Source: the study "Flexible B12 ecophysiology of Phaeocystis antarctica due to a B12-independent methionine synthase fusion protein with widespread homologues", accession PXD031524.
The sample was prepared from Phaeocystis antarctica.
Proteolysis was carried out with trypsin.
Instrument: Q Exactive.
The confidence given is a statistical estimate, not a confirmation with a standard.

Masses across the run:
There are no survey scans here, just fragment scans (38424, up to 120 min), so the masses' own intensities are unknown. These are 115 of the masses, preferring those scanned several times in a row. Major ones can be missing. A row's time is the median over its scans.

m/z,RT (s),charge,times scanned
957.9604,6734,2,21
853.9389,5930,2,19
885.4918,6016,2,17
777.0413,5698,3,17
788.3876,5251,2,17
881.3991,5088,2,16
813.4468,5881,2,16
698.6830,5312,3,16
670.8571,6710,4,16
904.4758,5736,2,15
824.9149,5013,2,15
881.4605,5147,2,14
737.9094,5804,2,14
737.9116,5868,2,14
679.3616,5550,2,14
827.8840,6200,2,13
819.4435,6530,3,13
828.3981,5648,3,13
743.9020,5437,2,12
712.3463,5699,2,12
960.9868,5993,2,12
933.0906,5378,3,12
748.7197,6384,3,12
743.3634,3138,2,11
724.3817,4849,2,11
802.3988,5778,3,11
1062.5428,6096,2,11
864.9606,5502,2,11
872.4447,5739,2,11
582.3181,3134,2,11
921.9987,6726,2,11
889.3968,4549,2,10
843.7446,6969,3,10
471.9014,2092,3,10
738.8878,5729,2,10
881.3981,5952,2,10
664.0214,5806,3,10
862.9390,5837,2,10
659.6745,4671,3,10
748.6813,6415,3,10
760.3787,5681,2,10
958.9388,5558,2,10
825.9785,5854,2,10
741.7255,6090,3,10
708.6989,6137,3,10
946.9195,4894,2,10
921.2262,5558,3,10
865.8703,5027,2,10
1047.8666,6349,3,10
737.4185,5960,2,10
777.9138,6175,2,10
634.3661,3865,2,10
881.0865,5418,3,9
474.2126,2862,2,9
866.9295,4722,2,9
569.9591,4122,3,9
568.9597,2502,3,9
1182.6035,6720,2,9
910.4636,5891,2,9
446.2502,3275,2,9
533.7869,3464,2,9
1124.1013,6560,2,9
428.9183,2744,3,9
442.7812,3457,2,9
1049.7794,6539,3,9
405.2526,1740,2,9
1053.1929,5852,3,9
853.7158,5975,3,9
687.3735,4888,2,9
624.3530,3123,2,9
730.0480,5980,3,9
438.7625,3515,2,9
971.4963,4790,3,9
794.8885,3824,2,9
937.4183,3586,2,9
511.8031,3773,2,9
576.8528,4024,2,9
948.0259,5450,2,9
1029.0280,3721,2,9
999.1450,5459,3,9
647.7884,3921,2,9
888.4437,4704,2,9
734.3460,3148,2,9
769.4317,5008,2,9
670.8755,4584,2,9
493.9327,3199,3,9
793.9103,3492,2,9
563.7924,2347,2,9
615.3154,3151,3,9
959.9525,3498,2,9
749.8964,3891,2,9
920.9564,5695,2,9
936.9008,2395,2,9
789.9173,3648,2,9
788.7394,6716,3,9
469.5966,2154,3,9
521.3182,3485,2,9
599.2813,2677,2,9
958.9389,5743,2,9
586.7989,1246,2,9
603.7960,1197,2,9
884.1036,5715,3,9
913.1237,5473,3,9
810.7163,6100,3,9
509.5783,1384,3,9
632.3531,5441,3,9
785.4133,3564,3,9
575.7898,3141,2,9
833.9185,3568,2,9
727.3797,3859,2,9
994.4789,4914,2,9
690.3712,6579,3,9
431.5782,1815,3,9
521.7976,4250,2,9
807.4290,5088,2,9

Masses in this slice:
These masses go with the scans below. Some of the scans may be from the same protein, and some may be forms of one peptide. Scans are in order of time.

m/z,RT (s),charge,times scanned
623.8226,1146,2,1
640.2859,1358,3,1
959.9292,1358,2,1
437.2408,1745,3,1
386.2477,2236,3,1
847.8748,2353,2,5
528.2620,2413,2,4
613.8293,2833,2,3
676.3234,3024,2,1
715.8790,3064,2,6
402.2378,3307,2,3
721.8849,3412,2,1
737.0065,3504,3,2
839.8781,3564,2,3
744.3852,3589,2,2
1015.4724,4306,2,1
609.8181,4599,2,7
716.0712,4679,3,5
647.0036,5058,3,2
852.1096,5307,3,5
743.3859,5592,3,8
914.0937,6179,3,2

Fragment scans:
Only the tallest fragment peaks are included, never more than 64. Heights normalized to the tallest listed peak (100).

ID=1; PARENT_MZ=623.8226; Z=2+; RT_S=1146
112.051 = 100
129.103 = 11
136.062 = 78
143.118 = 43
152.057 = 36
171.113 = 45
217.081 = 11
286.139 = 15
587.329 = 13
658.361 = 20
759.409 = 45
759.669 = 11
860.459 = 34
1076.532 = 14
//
Potential peptides: {"VADTTTANAQVR": "99%"}
Protein: CobN/magnesium chelatase domain-containing protein (PANT1444_LOCUS16358, A0A7S0F2E2)
Peak labels:
- 759.409: y7
- 171.113: b2
- 143.118: a2
- 860.459: y8
- 658.361: y6
- 286.139: b3
- 1076.532: y10
- 587.329: y5
- 217.081: int DT

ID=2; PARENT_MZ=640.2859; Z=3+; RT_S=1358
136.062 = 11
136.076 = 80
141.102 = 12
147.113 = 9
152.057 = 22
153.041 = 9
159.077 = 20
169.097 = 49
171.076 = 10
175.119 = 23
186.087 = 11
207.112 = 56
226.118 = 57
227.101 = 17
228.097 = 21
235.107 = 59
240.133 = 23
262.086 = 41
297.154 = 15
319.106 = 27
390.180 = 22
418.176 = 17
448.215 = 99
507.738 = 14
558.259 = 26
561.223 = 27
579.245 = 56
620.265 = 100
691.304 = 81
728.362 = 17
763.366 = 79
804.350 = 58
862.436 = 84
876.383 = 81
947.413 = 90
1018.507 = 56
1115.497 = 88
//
Potential peptides: {"YAAGSEPQPAAGQAGDGSER": "90%"}
Protein: Uncharacterized protein (PANT1444_LOCUS541, A0A7S0DVW7)
Peak labels:
- 620.265: y6
- 448.215: y4
- 947.413: y10
- 1115.497: y12
- 691.304: y7
- 876.383: y9
- 136.076: imm(Y)
- 235.107: b2
- 804.350: b8
- 226.118: int PQ
- 207.112: a2
- 579.245: b6
- 169.097: int PA
- 561.223: b6-H2O
- 558.259: y12++
- 175.119: y1
- 240.133: int PAA
- 227.101: int EP
- 297.154: int QPA
- 141.102: int PA-CO
- 186.087: int GQ

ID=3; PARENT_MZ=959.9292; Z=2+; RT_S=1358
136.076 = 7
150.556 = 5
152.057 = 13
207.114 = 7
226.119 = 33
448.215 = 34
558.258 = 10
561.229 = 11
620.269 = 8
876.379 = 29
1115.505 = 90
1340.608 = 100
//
The same neutral mass as scan 2, in a different charge state and at about the same time. The peaks in common include scan 2's y4, y6, y9, y12 and y12++.
Potential peptides: {"YAAGSEPQPAAGQAGDGSER": "90%"}
Protein: Uncharacterized protein (PANT1444_LOCUS541, A0A7S0DVW7)
Peak labels:
- 1340.608: y14
- 1115.505: y12
- 448.215: y4
- 226.119: int PQ
- 876.379: y9
- 561.229: b6-H2O
- 558.258: y12++
- 620.269: y6
- 207.114: a2
- 136.076: imm(Y)

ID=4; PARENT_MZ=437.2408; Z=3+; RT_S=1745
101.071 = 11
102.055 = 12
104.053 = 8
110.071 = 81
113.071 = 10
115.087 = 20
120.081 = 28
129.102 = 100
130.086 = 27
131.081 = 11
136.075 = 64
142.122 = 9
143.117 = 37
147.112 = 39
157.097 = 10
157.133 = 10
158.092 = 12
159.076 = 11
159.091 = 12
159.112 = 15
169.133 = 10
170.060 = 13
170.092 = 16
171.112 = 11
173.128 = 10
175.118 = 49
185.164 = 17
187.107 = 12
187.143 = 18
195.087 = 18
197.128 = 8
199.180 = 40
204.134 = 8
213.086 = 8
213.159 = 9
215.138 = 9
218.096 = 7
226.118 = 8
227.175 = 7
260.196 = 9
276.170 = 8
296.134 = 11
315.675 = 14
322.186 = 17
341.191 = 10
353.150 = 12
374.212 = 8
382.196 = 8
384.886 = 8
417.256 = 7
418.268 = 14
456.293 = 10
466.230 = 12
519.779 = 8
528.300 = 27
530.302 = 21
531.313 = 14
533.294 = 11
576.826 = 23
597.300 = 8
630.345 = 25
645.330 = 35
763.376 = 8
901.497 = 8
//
Potential peptides: {"LTGHGITPDGTIK": "99%"}
Protein: EF-hand domain-containing protein (PANT1444_LOCUS14882, A0A7S0F0C7)
Peak labels:
- 129.102: y1-H2O
- 110.071: imm(H)
- 147.112: y1
- 130.086: y1-NH3
- 630.345: y6
- 187.143: a2
- 315.675: y6++
- 418.268: y4
- 466.230: b10-H2O++
- 296.134: int TGH
- 533.294: y5
- 215.138: b2
- 260.196: y2
- 901.497: y9
- 197.128: b2-H2O
- 519.779: y10++

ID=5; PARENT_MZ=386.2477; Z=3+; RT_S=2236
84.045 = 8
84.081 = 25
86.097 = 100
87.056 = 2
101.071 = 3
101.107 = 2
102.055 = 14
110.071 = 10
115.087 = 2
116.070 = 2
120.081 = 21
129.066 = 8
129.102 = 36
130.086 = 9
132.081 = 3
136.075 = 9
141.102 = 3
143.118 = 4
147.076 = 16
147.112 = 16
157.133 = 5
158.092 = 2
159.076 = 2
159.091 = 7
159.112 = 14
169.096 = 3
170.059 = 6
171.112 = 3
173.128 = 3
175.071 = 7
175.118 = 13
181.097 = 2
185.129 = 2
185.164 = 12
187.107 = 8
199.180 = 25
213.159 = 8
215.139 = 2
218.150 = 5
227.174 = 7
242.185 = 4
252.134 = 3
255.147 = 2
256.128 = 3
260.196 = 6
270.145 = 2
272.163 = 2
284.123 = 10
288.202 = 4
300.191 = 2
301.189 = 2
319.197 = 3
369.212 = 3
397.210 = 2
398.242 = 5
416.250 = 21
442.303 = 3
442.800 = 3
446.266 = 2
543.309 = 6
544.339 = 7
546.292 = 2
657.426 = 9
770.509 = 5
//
Potential peptides: {"SSVLLLKPTAK": "99%"}
Protein: Uncharacterized protein (PANT1444_LOCUS13363, A0A7S0HQT4)
Peak labels:
- 86.097: imm(L/I)
- 129.102: y1-H2O
- 84.081: imm(K-NH3)
- 416.250: y4
- 147.076: a2
- 147.112: y1
- 130.086: y1-NH3
- 657.426: y6
- 175.071: b2
- 544.339: y5
- 770.509: y7
- 218.150: y2
- 398.242: y4-H2O
- 256.128: b3-H2O
- 442.303: y8++
- 369.212: b4-H2O
- 319.197: y3
- 252.134: int PTA-H2O
- 300.191: int SVL
- 101.107: imm(K)
- 301.189: y3-H2O
- 270.145: int PTA

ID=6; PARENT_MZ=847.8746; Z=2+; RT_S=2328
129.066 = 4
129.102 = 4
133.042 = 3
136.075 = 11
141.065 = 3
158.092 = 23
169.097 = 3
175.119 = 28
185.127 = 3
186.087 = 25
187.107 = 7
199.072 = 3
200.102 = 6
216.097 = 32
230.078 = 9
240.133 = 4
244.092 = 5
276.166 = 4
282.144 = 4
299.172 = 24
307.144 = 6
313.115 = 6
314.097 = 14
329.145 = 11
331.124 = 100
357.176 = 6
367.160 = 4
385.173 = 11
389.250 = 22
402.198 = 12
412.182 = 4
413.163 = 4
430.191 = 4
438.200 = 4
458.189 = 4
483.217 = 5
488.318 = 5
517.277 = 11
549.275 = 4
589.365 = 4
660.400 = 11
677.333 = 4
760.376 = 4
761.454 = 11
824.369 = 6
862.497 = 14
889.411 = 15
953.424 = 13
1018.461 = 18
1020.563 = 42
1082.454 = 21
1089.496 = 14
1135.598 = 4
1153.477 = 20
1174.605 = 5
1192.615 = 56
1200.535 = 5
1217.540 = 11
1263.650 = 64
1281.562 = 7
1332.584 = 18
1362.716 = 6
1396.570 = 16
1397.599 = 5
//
Potential peptides: {"NALDQAEEM[Oxidation]QC[Carbamidomethyl]TLR": "99%"}
Protein: CobN/magnesium chelatase domain-containing protein (PANT1444_LOCUS16358, A0A7S0F2E2)
Peak labels:
- 175.119: y1
- 186.087: b2
- 299.172: b3
- 158.092: a2
- 389.250: y3
- 1082.454: y8
- 1153.477: y9
- 1018.461: y8-CH4SO
- 1332.584: y11-CH4SO
- 1396.570: y11
- 889.411: y7-CH4SO
- 1089.496: y9-CH4SO
- 953.424: y7
- 329.145: int QAE
- 1281.562: y10
- 824.369: y6
- 357.176: int LDQ
- 677.333: y5
- 549.275: y4
- 760.376: y6-CH4SO
- 282.144: b3-NH3
- 458.189: int QAEE
- 133.042: imm(C(cam))

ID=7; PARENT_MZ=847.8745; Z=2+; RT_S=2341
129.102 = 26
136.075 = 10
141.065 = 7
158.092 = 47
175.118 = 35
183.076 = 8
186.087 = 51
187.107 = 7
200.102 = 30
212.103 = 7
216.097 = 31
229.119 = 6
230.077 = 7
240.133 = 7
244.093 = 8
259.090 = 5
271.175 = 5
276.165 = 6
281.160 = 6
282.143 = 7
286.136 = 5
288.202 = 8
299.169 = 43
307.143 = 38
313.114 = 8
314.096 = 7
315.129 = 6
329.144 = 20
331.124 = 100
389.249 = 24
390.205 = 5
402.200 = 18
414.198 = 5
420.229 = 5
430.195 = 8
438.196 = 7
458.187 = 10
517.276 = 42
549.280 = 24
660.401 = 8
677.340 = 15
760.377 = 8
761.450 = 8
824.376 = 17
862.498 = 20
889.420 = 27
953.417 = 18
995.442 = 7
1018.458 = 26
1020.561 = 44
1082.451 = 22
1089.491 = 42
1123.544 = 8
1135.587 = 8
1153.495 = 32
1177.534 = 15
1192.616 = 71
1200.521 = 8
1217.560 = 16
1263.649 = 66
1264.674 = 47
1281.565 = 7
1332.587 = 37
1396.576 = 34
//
The same precursor as scan 6 and at about the same time. The peaks in common include that scan's y4, y5, y6, y7, y8, y9, y10 and y11.
Potential peptides: {"NALDQAEEM[Oxidation]QC[Carbamidomethyl]TLR": "99%"}
Protein: CobN/magnesium chelatase domain-containing protein (PANT1444_LOCUS16358, A0A7S0F2E2)
Peak labels:
- 186.087: b2
- 158.092: a2
- 299.169: b3
- 1089.491: y9-CH4SO
- 1332.587: y11-CH4SO
- 175.118: y1
- 1396.576: y11
- 1153.495: y9
- 889.420: y7-CH4SO
- 1018.458: y8-CH4SO
- 549.280: y4
- 389.249: y3
- 1082.451: y8
- 329.144: int QAE
- 953.417: y7
- 824.376: y6
- 1217.560: y10-CH4SO
- 677.340: y5
- 458.187: int QAEE
- 288.202: y2
- 760.377: y6-CH4SO
- 1281.565: y10
- 282.143: b3-NH3
- 281.160: b3-H2O
- 315.129: int DQA
- 271.175: a3
- 414.198: b4

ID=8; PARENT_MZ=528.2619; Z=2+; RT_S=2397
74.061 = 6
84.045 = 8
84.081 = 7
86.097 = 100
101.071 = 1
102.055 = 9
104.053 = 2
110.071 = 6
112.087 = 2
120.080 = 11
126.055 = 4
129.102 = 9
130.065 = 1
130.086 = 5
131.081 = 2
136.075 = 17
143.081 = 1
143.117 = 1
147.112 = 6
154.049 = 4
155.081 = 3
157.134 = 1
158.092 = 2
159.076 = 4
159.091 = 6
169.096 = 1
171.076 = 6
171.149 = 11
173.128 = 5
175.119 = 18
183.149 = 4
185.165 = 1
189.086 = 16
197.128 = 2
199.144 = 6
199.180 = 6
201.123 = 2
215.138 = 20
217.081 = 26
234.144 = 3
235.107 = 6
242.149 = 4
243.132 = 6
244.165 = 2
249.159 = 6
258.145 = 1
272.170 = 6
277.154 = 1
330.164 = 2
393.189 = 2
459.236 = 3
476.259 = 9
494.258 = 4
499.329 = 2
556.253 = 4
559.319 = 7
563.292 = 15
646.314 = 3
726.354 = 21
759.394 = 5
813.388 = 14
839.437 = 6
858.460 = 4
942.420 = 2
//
Potential peptides: unidentified

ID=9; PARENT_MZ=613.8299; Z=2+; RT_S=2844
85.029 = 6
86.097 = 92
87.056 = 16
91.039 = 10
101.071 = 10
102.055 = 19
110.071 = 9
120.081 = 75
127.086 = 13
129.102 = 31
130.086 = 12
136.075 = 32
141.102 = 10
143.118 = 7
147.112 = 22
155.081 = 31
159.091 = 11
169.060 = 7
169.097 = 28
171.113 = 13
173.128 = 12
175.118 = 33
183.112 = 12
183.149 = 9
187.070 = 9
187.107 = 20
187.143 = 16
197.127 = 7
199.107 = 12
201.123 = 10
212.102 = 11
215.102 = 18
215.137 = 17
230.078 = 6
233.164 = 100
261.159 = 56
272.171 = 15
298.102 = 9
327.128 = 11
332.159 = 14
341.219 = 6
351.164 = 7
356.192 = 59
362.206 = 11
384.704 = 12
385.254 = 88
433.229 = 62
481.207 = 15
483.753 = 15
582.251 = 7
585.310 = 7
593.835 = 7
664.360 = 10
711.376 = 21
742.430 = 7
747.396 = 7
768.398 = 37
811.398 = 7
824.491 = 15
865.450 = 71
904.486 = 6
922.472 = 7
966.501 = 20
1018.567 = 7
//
Potential peptides: {"FITPGPGGDPIR": "99%"}
Protein: CobN/magnesium chelatase domain-containing protein (PANT1444_LOCUS16358, A0A7S0F2E2)
Peak labels:
- 233.164: a2
- 86.097: imm(L/I)
- 385.254: y3
- 120.081: imm(F)
- 865.450: y9
- 433.229: y9++
- 356.192: y7++
- 261.159: b2
- 768.398: y8
- 175.118: y1
- 155.081: int PG
- 711.376: y7
- 966.501: y10
- 215.137: int IT
- 187.143: int IT-CO
- 483.753: y10++
- 171.113: int TP-CO
- 127.086: int PG-CO
- 199.107: int TP
- 384.704: y8++
- 362.206: b3
- 212.102: int GPG
- 327.128: int PGGD
- 197.127: int IT-H2O
- 230.078: int GGD

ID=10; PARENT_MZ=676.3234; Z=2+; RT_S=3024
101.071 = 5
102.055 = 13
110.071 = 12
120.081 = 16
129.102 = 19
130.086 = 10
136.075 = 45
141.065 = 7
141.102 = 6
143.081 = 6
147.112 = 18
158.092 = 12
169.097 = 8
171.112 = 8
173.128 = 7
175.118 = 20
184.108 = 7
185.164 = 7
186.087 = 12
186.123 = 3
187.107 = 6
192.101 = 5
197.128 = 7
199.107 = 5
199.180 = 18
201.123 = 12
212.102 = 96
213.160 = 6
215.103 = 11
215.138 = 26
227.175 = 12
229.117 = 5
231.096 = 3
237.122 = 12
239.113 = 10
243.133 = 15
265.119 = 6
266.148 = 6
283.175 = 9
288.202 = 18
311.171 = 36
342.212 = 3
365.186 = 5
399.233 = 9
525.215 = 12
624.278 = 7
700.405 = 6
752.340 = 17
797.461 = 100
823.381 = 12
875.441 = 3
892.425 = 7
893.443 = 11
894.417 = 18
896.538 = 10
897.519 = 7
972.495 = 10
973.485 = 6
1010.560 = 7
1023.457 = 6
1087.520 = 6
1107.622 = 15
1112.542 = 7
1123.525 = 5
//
Potential peptides: {"YTDPTEEIDLR": "99%"}
Protein: PH domain-containing protein (PANT1444_LOCUS4471, A0A7S0E817)
Peak labels:
- 136.075: imm(Y)
- 175.118: y1
- 288.202: y2
- 102.055: imm(E)
- 237.122: a2
- 158.092: y1-NH3
- 972.495: y8
- 1087.520: y9
- 265.119: b2
- 875.441: y7

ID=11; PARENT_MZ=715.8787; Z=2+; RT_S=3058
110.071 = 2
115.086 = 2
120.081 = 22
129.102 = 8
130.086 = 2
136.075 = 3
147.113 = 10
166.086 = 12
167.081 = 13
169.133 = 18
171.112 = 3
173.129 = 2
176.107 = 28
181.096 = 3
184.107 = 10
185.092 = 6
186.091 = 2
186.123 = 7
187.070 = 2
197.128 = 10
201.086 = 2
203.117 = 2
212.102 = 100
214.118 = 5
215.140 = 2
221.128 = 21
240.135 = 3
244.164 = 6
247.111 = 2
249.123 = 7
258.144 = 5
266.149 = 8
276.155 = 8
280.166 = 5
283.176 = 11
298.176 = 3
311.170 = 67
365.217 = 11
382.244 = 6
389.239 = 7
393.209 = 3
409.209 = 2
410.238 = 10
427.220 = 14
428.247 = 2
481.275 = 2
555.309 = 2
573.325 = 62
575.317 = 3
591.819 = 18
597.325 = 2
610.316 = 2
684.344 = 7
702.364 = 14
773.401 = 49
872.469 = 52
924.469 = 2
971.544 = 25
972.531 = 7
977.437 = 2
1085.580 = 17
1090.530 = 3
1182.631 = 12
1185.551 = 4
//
Potential peptides: {"FTPNVVAEPSLEK": "99%"}
Protein: Glycerol-3-phosphate dehydrogenase [NAD(+)] (PANT1444_LOCUS19592, A0A7S0I2A4)
Peak labels:
- 212.102: int PN
- 311.170: int PNV
- 573.325: y5
- 872.469: y8
- 773.401: y7
- 971.544: y9
- 120.081: imm(F)
- 221.128: a2
- 591.819: y11++
- 1085.580: y10
- 427.220: int EPSL
- 702.364: y6
- 167.081: int PS-H2O
- 1182.631: y11
- 410.238: int PNVV
- 147.113: y1
- 184.107: int PN-CO
- 276.155: y2
- 129.102: y1-H2O
- 249.123: b2
- 186.123: int NV-CO
- 389.239: y3
- 185.092: int PS
- 214.118: int NV
- 258.144: y2-H2O
- 280.166: int PSL-H2O
- 171.112: int VA
- 298.176: int PSL
- 481.275: int PNVVA
- 201.086: int AE
- 130.086: y1-NH3
- 555.309: y5-H2O
- 610.316: int PNVVAE

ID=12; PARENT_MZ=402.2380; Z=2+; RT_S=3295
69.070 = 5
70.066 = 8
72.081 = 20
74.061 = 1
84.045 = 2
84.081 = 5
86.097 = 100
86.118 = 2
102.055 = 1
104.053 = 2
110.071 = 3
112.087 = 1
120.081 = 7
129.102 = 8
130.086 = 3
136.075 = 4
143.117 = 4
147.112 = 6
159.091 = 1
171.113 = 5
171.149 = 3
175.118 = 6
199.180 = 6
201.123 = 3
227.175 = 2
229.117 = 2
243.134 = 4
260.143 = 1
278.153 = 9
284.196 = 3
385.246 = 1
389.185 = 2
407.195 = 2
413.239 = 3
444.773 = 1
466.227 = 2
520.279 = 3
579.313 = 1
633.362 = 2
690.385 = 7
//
Potential peptides: {"IGLLEMK": "99%"}
Protein: Glycerol-3-phosphate dehydrogenase [NAD(+)] (PANT1444_LOCUS19592, A0A7S0I2A4)
Peak labels:
- 86.097: imm(L/I)
- 278.153: y2
- 129.102: y1-H2O
- 690.385: y6
- 199.180: int LL-CO
- 147.112: y1
- 171.113: b2
- 84.081: imm(K-NH3)
- 143.117: a2
- 243.134: int LE
- 284.196: b3
- 520.279: y4
- 130.086: y1-NH3
- 413.239: int GLLE
- 227.175: int LL
- 389.185: y3-H2O
- 104.053: imm(M)
- 407.195: y3
- 633.362: y5
- 84.045: imm(E-H2O)
- 260.143: y2-H2O
- 102.055: imm(E)

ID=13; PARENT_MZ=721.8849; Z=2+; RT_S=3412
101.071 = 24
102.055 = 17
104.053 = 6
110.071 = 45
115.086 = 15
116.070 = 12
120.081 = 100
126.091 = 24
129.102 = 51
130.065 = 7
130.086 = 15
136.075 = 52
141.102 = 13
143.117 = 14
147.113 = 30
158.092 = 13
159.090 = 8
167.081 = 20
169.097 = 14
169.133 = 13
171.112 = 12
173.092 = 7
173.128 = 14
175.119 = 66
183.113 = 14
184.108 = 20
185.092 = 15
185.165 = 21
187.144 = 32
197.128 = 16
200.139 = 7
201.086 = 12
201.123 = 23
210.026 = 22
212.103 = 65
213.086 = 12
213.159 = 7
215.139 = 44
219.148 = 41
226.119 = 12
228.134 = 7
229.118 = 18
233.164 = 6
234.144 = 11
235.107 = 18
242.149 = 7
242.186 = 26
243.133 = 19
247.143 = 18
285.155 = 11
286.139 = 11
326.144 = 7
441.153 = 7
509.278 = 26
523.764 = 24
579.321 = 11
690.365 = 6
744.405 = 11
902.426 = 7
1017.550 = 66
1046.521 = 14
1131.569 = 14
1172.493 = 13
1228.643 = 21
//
Potential peptides: {"TIPNPNNIQYLR": "90%"}
Protein: GTP cyclohydrolase II domain-containing protein (PANT1444_LOCUS21361, A0A7S0I5P9)
Peak labels:
- 1017.550: y8
- 175.119: y1
- 136.075: imm(Y)
- 215.139: b2
- 187.144: a2
- 509.278: y8++
- 101.071: imm(Q)
- 1228.643: y10
- 197.128: b2-H2O
- 158.092: y1-NH3
- 579.321: y4
- 326.144: int NPN

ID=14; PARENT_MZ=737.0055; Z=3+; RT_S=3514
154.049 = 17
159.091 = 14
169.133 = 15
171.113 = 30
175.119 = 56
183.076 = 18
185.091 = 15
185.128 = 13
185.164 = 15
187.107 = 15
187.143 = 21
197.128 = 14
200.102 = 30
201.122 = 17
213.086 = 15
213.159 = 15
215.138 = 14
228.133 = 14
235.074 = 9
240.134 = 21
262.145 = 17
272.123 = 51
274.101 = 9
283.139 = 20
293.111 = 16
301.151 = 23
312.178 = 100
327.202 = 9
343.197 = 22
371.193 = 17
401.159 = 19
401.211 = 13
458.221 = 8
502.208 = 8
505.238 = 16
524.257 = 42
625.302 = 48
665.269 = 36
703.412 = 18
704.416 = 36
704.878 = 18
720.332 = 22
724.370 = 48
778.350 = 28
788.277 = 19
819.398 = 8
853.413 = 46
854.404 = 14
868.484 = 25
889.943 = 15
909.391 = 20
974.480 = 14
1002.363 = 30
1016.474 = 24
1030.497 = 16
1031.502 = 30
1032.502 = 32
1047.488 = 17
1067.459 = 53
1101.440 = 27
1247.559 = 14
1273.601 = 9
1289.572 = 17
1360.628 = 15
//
Potential peptides: {"TTSDM[Oxidation]LALASDAYEVTPDHR": "99%"}
Protein: UTP--glucose-1-phosphate uridylyltransferase (PANT1444_LOCUS7697, A0A7S0EEI2)
Peak labels:
- 312.178: y2
- 175.119: y1
- 272.123: b3-H2O
- 625.302: y5
- 724.370: y6
- 853.413: y7
- 524.257: y4
- 665.269: b6
- 1016.474: y8
- 343.197: int ALAS
- 262.145: a3
- 1289.572: y11
- 1360.628: y12
- 185.091: b2-H2O
- 274.101: int ASD

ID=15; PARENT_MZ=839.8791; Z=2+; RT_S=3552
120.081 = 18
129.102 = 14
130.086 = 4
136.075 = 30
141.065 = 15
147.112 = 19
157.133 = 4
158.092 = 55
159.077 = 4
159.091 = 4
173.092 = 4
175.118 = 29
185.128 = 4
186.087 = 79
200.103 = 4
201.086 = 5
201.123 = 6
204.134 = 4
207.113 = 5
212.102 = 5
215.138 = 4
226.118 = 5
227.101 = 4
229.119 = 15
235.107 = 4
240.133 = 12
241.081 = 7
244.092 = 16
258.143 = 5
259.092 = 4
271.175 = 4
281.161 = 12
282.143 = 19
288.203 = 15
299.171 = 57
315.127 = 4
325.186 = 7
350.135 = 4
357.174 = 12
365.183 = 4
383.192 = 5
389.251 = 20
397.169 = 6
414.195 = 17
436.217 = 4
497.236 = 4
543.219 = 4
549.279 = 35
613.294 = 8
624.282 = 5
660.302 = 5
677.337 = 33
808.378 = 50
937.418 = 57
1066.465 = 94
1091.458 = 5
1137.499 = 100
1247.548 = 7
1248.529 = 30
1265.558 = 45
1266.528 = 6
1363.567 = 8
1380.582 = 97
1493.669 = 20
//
Compared with scan 7, this peptide measures about 15.99 Da lighter. The peaks in common include that scan's b2, b3, b4, y1, y2, y3, y4 and y5. Moved by the same mass: that scan's y6 to 808.378, y7 to 937.418, y8 to 1066.465, y9 to 1137.499, y10 to 1265.558.
Potential peptides: {"NALDQAEEMQC[Carbamidomethyl]TLR": "99%"}
Protein: CobN/magnesium chelatase domain-containing protein (PANT1444_LOCUS16358, A0A7S0F2E2)
Peak labels:
- 1137.499: y9
- 1380.582: y11
- 1066.465: y8
- 186.087: b2
- 937.418: y7
- 299.171: b3
- 158.092: a2
- 808.378: y6
- 1265.558: y10
- 549.279: y4
- 677.337: y5
- 1248.529: y10-NH3
- 175.118: y1
- 1493.669: y12
- 389.251: y3
- 282.143: b3-NH3
- 414.195: b4
- 244.092: int DQ
- 229.119: int LD
- 288.203: y2
- 357.174: int LDQ
- 281.161: b3-H2O
- 613.294: b6
- 1363.567: y11-NH3
- 1247.548: y10-H2O
- 241.081: int EE-H2O
- 201.123: int LD-CO
- 397.169: b4-NH3
- 201.086: int AE
- 624.282: y10-H2O++
- 271.175: a3
- 200.103: int QA
- 215.138: int TL
- 259.092: int EE
- 315.127: int DQA
- 157.133: int AL-CO
- 173.092: int AE-CO
- 185.128: int AL

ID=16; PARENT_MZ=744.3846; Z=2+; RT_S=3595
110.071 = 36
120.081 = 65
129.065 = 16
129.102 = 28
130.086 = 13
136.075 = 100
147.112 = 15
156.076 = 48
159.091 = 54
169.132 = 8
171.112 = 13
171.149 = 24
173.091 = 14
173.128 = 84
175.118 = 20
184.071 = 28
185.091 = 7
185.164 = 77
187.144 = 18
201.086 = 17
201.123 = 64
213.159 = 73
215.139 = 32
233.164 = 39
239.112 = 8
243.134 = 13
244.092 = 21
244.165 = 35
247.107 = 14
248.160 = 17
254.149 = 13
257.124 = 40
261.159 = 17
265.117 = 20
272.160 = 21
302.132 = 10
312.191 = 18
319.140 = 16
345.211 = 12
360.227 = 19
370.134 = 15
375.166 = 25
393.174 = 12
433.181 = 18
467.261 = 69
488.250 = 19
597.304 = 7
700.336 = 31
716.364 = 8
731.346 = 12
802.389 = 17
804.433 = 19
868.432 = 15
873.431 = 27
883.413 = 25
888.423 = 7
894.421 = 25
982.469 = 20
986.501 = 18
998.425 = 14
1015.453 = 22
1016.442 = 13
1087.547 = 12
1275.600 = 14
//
Potential peptides: {"TVAETLAAAADETPK": "99%"}
Protein: W2 domain-containing protein (PANT1444_LOCUS21774, A0A7S0I684)
Peak labels:
- 173.128: a2
- 201.123: b2
- 244.165: y2
- 129.102: y1-H2O
- 873.431: y9
- 272.160: b3
- 986.501: y10
- 802.389: y8
- 147.112: y1
- 130.086: y1-NH3
- 254.149: b3-H2O
- 345.211: y3
- 1087.547: y11
- 731.346: y7
- 302.132: int AET

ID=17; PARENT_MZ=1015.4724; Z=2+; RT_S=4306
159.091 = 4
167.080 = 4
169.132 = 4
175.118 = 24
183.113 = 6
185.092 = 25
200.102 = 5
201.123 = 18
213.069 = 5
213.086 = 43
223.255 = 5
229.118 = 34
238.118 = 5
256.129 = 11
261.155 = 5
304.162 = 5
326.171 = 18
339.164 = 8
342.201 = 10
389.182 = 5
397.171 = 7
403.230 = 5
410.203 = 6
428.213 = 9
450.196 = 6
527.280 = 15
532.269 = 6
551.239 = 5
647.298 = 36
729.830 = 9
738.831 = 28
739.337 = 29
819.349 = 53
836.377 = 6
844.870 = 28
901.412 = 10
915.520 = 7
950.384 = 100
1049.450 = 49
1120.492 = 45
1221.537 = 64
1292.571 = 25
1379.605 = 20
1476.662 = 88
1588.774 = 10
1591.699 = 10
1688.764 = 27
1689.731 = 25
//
Potential peptides: {"LDLPDPSATAVMGDDEVER": "99%"}
Protein: Uncharacterized protein (PANT1444_LOCUS13363, A0A7S0HQT4)
Peak labels:
- 950.384: y8
- 1476.662: y14
- 1221.537: y11
- 819.349: y7
- 1049.450: y9
- 1120.492: y10
- 213.086: int PD
- 647.298: y5
- 229.118: b2
- 739.337: y14++ M+1
- 738.831: y14++
- 844.870: y16++
- 1292.571: y12
- 185.092: int PS
- 175.118: y1
- 1379.605: y13
- 201.123: a2
- 326.171: int DLP
- 527.280: int PSATAV
- 256.129: int PSA
- 342.201: b3
- 901.412: y17++
- 1591.699: y15
- 729.830: y14-H2O++
- 428.213: int PSATA
- 397.171: int PDPS
- 532.269: y4
- 238.118: int PSA-H2O
- 403.230: y3
- 304.162: y2
- 167.080: int PS-H2O

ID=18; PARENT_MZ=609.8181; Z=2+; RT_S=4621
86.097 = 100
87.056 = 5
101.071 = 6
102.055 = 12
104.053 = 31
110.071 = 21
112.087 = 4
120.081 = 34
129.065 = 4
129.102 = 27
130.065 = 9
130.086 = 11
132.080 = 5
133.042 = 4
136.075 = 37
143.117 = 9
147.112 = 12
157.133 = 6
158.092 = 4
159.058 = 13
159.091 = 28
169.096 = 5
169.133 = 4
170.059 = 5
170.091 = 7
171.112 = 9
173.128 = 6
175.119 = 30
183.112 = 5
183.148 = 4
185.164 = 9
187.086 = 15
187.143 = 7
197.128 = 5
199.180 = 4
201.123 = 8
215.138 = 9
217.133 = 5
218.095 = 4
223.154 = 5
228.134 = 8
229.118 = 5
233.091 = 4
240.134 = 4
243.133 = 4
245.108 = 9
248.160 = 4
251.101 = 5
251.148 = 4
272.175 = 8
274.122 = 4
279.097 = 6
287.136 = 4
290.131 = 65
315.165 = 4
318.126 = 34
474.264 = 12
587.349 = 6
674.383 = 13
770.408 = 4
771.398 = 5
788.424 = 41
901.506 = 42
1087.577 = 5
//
Potential peptides: {"MWINSLGIER": "99%"}
Protein: Calponin-homology (CH) domain-containing protein (PANT1444_LOCUS2998, A0A7S0E3S0)
Peak labels:
- 86.097: imm(L/I)
- 290.131: a2
- 901.506: y8
- 788.424: y7
- 318.126: b2
- 104.053: imm(M)
- 175.119: y1
- 159.091: imm(W)
- 674.383: y6
- 102.055: imm(E)
- 474.264: y4
- 171.112: int LG
- 215.138: int IE-CO
- 143.117: int LG-CO
- 228.134: int IN
- 201.123: int SL
- 587.349: y5
- 173.128: int SL-CO
- 1087.577: y9
- 183.112: int SL-H2O
- 771.398: y7-NH3
- 87.056: imm(N)
- 315.165: int INS
- 112.087: imm(R-NH3)
- 770.408: y7-H2O
- 287.136: y2-NH3
- 158.092: y1-NH3
- 243.133: int IE

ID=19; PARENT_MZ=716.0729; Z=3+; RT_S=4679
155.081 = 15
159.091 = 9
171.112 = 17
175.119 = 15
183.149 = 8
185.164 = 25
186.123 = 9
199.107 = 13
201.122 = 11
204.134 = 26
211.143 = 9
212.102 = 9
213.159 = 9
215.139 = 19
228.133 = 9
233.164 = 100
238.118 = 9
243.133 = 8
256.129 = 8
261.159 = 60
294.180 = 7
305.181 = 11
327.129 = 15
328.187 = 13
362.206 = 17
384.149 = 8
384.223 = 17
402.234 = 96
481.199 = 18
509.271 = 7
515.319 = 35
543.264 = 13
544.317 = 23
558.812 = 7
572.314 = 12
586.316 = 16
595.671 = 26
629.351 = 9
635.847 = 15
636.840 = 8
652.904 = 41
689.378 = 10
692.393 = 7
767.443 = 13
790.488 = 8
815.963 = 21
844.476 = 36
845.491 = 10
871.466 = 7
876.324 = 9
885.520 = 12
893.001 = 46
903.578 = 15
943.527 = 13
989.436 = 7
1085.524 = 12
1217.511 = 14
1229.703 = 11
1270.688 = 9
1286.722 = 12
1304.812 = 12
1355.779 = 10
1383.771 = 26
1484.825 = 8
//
Compared with scan 9, the neutral mass is about 919.55 Da heavier. The peaks in common include scan 9's b2 and b3. Moved by the same mass, divided by the ion's charge: that scan's y3 to 1304.812 (y12 here), y7++ to 815.963 (y16++ here), y8++ to 844.476 (y17++ here), y9++ to 893.001 (y18++ here), y10++ to 943.527 (y19++ here).
Potential peptides: {"FITPGPGGDPIRNPLVLPTGK": "99%"}
Protein: CobN/magnesium chelatase domain-containing protein (PANT1444_LOCUS16358, A0A7S0F2E2)
Peak labels:
- 233.164: a2
- 402.234: y4
- 261.159: b2
- 893.001: y18++
- 652.904: y12++
- 844.476: y17++
- 515.319: y5
- 595.671: y18+++
- 204.134: y2
- 185.164: int LV-CO
- 815.963: y16++
- 215.139: int IT
- 171.112: int TP-CO
- 362.206: b3
- 384.223: y4-H2O
- 155.081: int PG
- 327.129: int PGGD
- 943.527: y19++
- 199.107: int TP
- 767.443: y15++
- 1304.812: y12
- 305.181: y3
- 629.351: y19+++
- 212.102: int NP
- 213.159: int LV
- 186.123: y2-H2O
- 238.118: int TPG-H2O
- 211.143: int PI
- 256.129: int TPG
- 183.149: int PI-CO

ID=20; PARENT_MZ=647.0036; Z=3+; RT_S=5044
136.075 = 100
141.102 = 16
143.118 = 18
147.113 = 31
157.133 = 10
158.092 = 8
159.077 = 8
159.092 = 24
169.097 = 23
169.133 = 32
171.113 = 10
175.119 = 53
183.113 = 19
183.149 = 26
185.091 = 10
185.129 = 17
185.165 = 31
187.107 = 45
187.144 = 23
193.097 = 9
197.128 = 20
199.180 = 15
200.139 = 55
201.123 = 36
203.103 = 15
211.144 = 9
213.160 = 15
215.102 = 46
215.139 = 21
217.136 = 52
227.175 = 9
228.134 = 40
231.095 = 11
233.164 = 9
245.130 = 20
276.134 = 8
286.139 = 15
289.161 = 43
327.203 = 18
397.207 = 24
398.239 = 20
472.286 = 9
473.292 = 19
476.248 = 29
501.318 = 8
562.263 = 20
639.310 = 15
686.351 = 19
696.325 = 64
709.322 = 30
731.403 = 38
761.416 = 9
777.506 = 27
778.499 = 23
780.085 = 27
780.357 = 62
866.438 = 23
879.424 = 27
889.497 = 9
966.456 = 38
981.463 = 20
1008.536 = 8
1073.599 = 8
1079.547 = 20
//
Potential peptides: {"NIVAIGAGYVDGLGYGGNTK": "90%"}
Protein: Glycerol-3-phosphate dehydrogenase [NAD(+)] (PANT1444_LOCUS19592, A0A7S0I2A4)
Peak labels:
- 136.075: imm(Y)
- 696.325: y7
- 200.139: a2
- 228.134: b2
- 147.113: y1
- 476.248: y5
- 866.438: y9
- 981.463: y10
- 398.239: b4
- 327.203: b3
- 286.139: int DGL
- 639.310: y6

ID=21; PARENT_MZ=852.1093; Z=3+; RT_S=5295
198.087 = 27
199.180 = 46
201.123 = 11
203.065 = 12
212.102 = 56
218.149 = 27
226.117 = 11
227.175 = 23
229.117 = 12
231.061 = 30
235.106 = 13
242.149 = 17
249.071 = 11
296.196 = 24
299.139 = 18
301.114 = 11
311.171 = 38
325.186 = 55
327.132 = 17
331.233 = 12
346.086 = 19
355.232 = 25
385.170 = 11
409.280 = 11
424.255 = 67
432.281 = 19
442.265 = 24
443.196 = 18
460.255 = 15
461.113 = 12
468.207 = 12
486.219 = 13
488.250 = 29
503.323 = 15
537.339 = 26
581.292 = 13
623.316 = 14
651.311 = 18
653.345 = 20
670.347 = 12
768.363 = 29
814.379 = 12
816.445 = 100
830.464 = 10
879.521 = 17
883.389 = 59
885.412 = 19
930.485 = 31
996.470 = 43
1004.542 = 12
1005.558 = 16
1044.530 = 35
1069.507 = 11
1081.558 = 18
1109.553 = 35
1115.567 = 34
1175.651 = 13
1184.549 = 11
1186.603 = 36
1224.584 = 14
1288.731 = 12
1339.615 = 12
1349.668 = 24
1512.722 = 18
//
Potential peptides: {"LIQSIPNLYYYAANNPSEATIAK": "99%"}
Protein: CobN/magnesium chelatase domain-containing protein (PANT1444_LOCUS16358, A0A7S0F2E2)
Peak labels:
- 816.445: y8
- 424.255: b4-H2O
- 325.186: int IPN
- 199.180: a2
- 1186.603: y12
- 1044.530: y10
- 1115.567: y11
- 930.485: y9
- 488.250: int PNLY
- 218.149: y2
- 537.339: b5-H2O
- 355.232: b3
- 1349.668: y13
- 442.265: b4
- 227.175: b2
- 432.281: y4
- 651.311: int PNLYY
- 1512.722: y14
- 879.521: b8
- 503.323: y5
- 486.219: int PSEAT
- 331.233: y3
- 814.379: int PNLYYY
- 385.170: int PSEA
- 201.123: y2-NH3

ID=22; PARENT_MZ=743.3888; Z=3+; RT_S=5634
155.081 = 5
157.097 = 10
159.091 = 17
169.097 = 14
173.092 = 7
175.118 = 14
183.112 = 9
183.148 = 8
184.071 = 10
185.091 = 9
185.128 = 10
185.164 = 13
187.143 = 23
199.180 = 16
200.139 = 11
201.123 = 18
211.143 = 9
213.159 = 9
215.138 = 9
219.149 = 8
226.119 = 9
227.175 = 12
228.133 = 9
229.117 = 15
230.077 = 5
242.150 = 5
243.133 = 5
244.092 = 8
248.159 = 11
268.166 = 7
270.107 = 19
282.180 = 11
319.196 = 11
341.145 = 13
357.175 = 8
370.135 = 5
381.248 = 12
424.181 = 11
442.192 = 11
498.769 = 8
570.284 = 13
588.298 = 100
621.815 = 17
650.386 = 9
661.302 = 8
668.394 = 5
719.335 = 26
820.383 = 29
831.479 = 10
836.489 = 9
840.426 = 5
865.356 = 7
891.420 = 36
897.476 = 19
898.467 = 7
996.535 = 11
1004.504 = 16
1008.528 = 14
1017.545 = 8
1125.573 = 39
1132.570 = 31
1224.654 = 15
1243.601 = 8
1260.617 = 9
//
Potential peptides: {"VAQFTAFSIQDGETLEDLLK as its M+3 isotope": "75%"}
Protein: Calponin-homology (CH) domain-containing protein (PANT1444_LOCUS2998, A0A7S0E3S0), if the peptide is right
Peak labels:
- 1132.570: y10
- 187.143: y3++
- 621.815: y11-H2O++
- 831.479: y7
- 1260.617: y11
- 1017.545: y9
- 1243.601: y11-NH3

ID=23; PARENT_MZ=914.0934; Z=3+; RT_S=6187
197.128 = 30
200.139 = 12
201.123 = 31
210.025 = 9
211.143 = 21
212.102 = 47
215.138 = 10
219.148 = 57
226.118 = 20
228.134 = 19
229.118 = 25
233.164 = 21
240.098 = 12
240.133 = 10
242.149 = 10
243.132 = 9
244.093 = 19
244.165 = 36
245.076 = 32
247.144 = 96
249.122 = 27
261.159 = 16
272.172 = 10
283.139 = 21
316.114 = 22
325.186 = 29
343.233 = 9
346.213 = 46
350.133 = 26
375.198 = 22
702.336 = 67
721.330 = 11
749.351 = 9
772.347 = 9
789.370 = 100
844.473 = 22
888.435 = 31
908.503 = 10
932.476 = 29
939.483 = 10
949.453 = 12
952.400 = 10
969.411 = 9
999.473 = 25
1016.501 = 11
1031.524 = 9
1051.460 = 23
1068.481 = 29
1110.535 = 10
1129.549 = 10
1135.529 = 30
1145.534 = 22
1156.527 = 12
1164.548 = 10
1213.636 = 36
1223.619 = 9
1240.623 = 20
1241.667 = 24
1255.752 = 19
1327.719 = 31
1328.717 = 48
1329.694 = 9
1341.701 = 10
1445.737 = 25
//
Potential peptides: {"GFDQFM[Oxidation]NLVIDEAVEQVSPTENNK": "90%"}
Protein: Small nuclear ribonucleoprotein G (PANT1444_LOCUS10824, A0A7S0HIV5)
Peak labels:
- 789.370: y7
- 702.336: y6
- 888.435: y8
- 1068.481: b9
- 999.473: y9-NH3
- 1051.460: b9-NH3
- 1145.534: y10
- 375.198: y3
- 316.114: int DEA
- 261.159: y2
- 1016.501: y9
- 1164.548: b10-NH3
- 952.400: b8-NH3
- 969.411: b8
- 772.347: y7-NH3

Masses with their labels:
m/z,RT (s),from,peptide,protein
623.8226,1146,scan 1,VADTTTANAQVR,CobN/magnesium chelatase domain-containing protein (A0A7S0F2E2)
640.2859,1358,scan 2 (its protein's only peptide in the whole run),YAAGSEPQPAAGQAGDGSER,Uncharacterized protein (A0A7S0DVW7) (rests on one peptide)
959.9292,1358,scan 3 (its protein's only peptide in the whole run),YAAGSEPQPAAGQAGDGSER,Uncharacterized protein (A0A7S0DVW7) (rests on one peptide)
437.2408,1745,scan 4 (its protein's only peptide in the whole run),LTGHGITPDGTIK,EF-hand domain-containing protein (A0A7S0F0C7) (rests on one peptide)
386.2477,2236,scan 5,SSVLLLKPTAK,Uncharacterized protein (A0A7S0HQT4)
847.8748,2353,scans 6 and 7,NALDQAEEM[Oxidation]QC[Carbamidomethyl]TLR,CobN/magnesium chelatase domain-containing protein (A0A7S0F2E2)
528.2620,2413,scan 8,unknown,-
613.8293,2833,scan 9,FITPGPGGDPIR,CobN/magnesium chelatase domain-containing protein (A0A7S0F2E2)
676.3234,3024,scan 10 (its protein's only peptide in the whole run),YTDPTEEIDLR,PH domain-containing protein (A0A7S0E817) (rests on one peptide)
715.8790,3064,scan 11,FTPNVVAEPSLEK,Glycerol-3-phosphate dehydrogenase [NAD(+)] (A0A7S0I2A4)
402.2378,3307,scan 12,IGLLEMK,Glycerol-3-phosphate dehydrogenase [NAD(+)] (A0A7S0I2A4)
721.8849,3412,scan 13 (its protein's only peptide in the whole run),TIPNPNNIQYLR,GTP cyclohydrolase II domain-containing protein (A0A7S0I5P9) (rests on one peptide)
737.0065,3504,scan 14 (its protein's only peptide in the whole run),TTSDM[Oxidation]LALASDAYEVTPDHR,UTP--glucose-1-phosphate uridylyltransferase (A0A7S0EEI2) (rests on one peptide)
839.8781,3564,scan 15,NALDQAEEMQC[Carbamidomethyl]TLR,CobN/magnesium chelatase domain-containing protein (A0A7S0F2E2)
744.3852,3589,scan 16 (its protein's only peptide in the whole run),TVAETLAAAADETPK,W2 domain-containing protein (A0A7S0I684) (rests on one peptide)
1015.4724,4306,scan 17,LDLPDPSATAVMGDDEVER,Uncharacterized protein (A0A7S0HQT4)
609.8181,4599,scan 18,MWINSLGIER,Calponin-homology (CH) domain-containing protein (A0A7S0E3S0)
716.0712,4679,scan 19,FITPGPGGDPIRNPLVLPTGK,CobN/magnesium chelatase domain-containing protein (A0A7S0F2E2)
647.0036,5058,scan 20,NIVAIGAGYVDGLGYGGNTK,Glycerol-3-phosphate dehydrogenase [NAD(+)] (A0A7S0I2A4)
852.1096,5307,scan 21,LIQSIPNLYYYAANNPSEATIAK,CobN/magnesium chelatase domain-containing protein (A0A7S0F2E2)
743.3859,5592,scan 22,VAQFTAFSIQDGETLEDLLK as its M+3 isotope (uncertain),"Calponin-homology (CH) domain-containing protein (A0A7S0E3S0), if the peptide is right"
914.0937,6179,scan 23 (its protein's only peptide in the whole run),GFDQFM[Oxidation]NLVIDEAVEQVSPTENNK,Small nuclear ribonucleoprotein G (A0A7S0HIV5) (rests on one peptide)

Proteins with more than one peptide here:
- Scans 1, 6, 7, 9, 15, 19 and 21: 5 peptides of CobN/magnesium chelatase domain-containing protein (PANT1444_LOCUS16358, A0A7S0F2E2). These scans cover residues 12-34, 287-307, 446-459 and 569-580 of its 691 residues.
- Scans 5 and 17: 2 peptides of Uncharacterized protein (PANT1444_LOCUS13363, A0A7S0HQT4). These scans cover residues 267-285 and 298-308 of its 473 residues.
- Scans 11, 12 and 20: 3 peptides of Glycerol-3-phosphate dehydrogenase [NAD(+)] (PANT1444_LOCUS19592, A0A7S0I2A4). These scans cover residues 87-99, 223-242 and 248-254 of its 343 residues.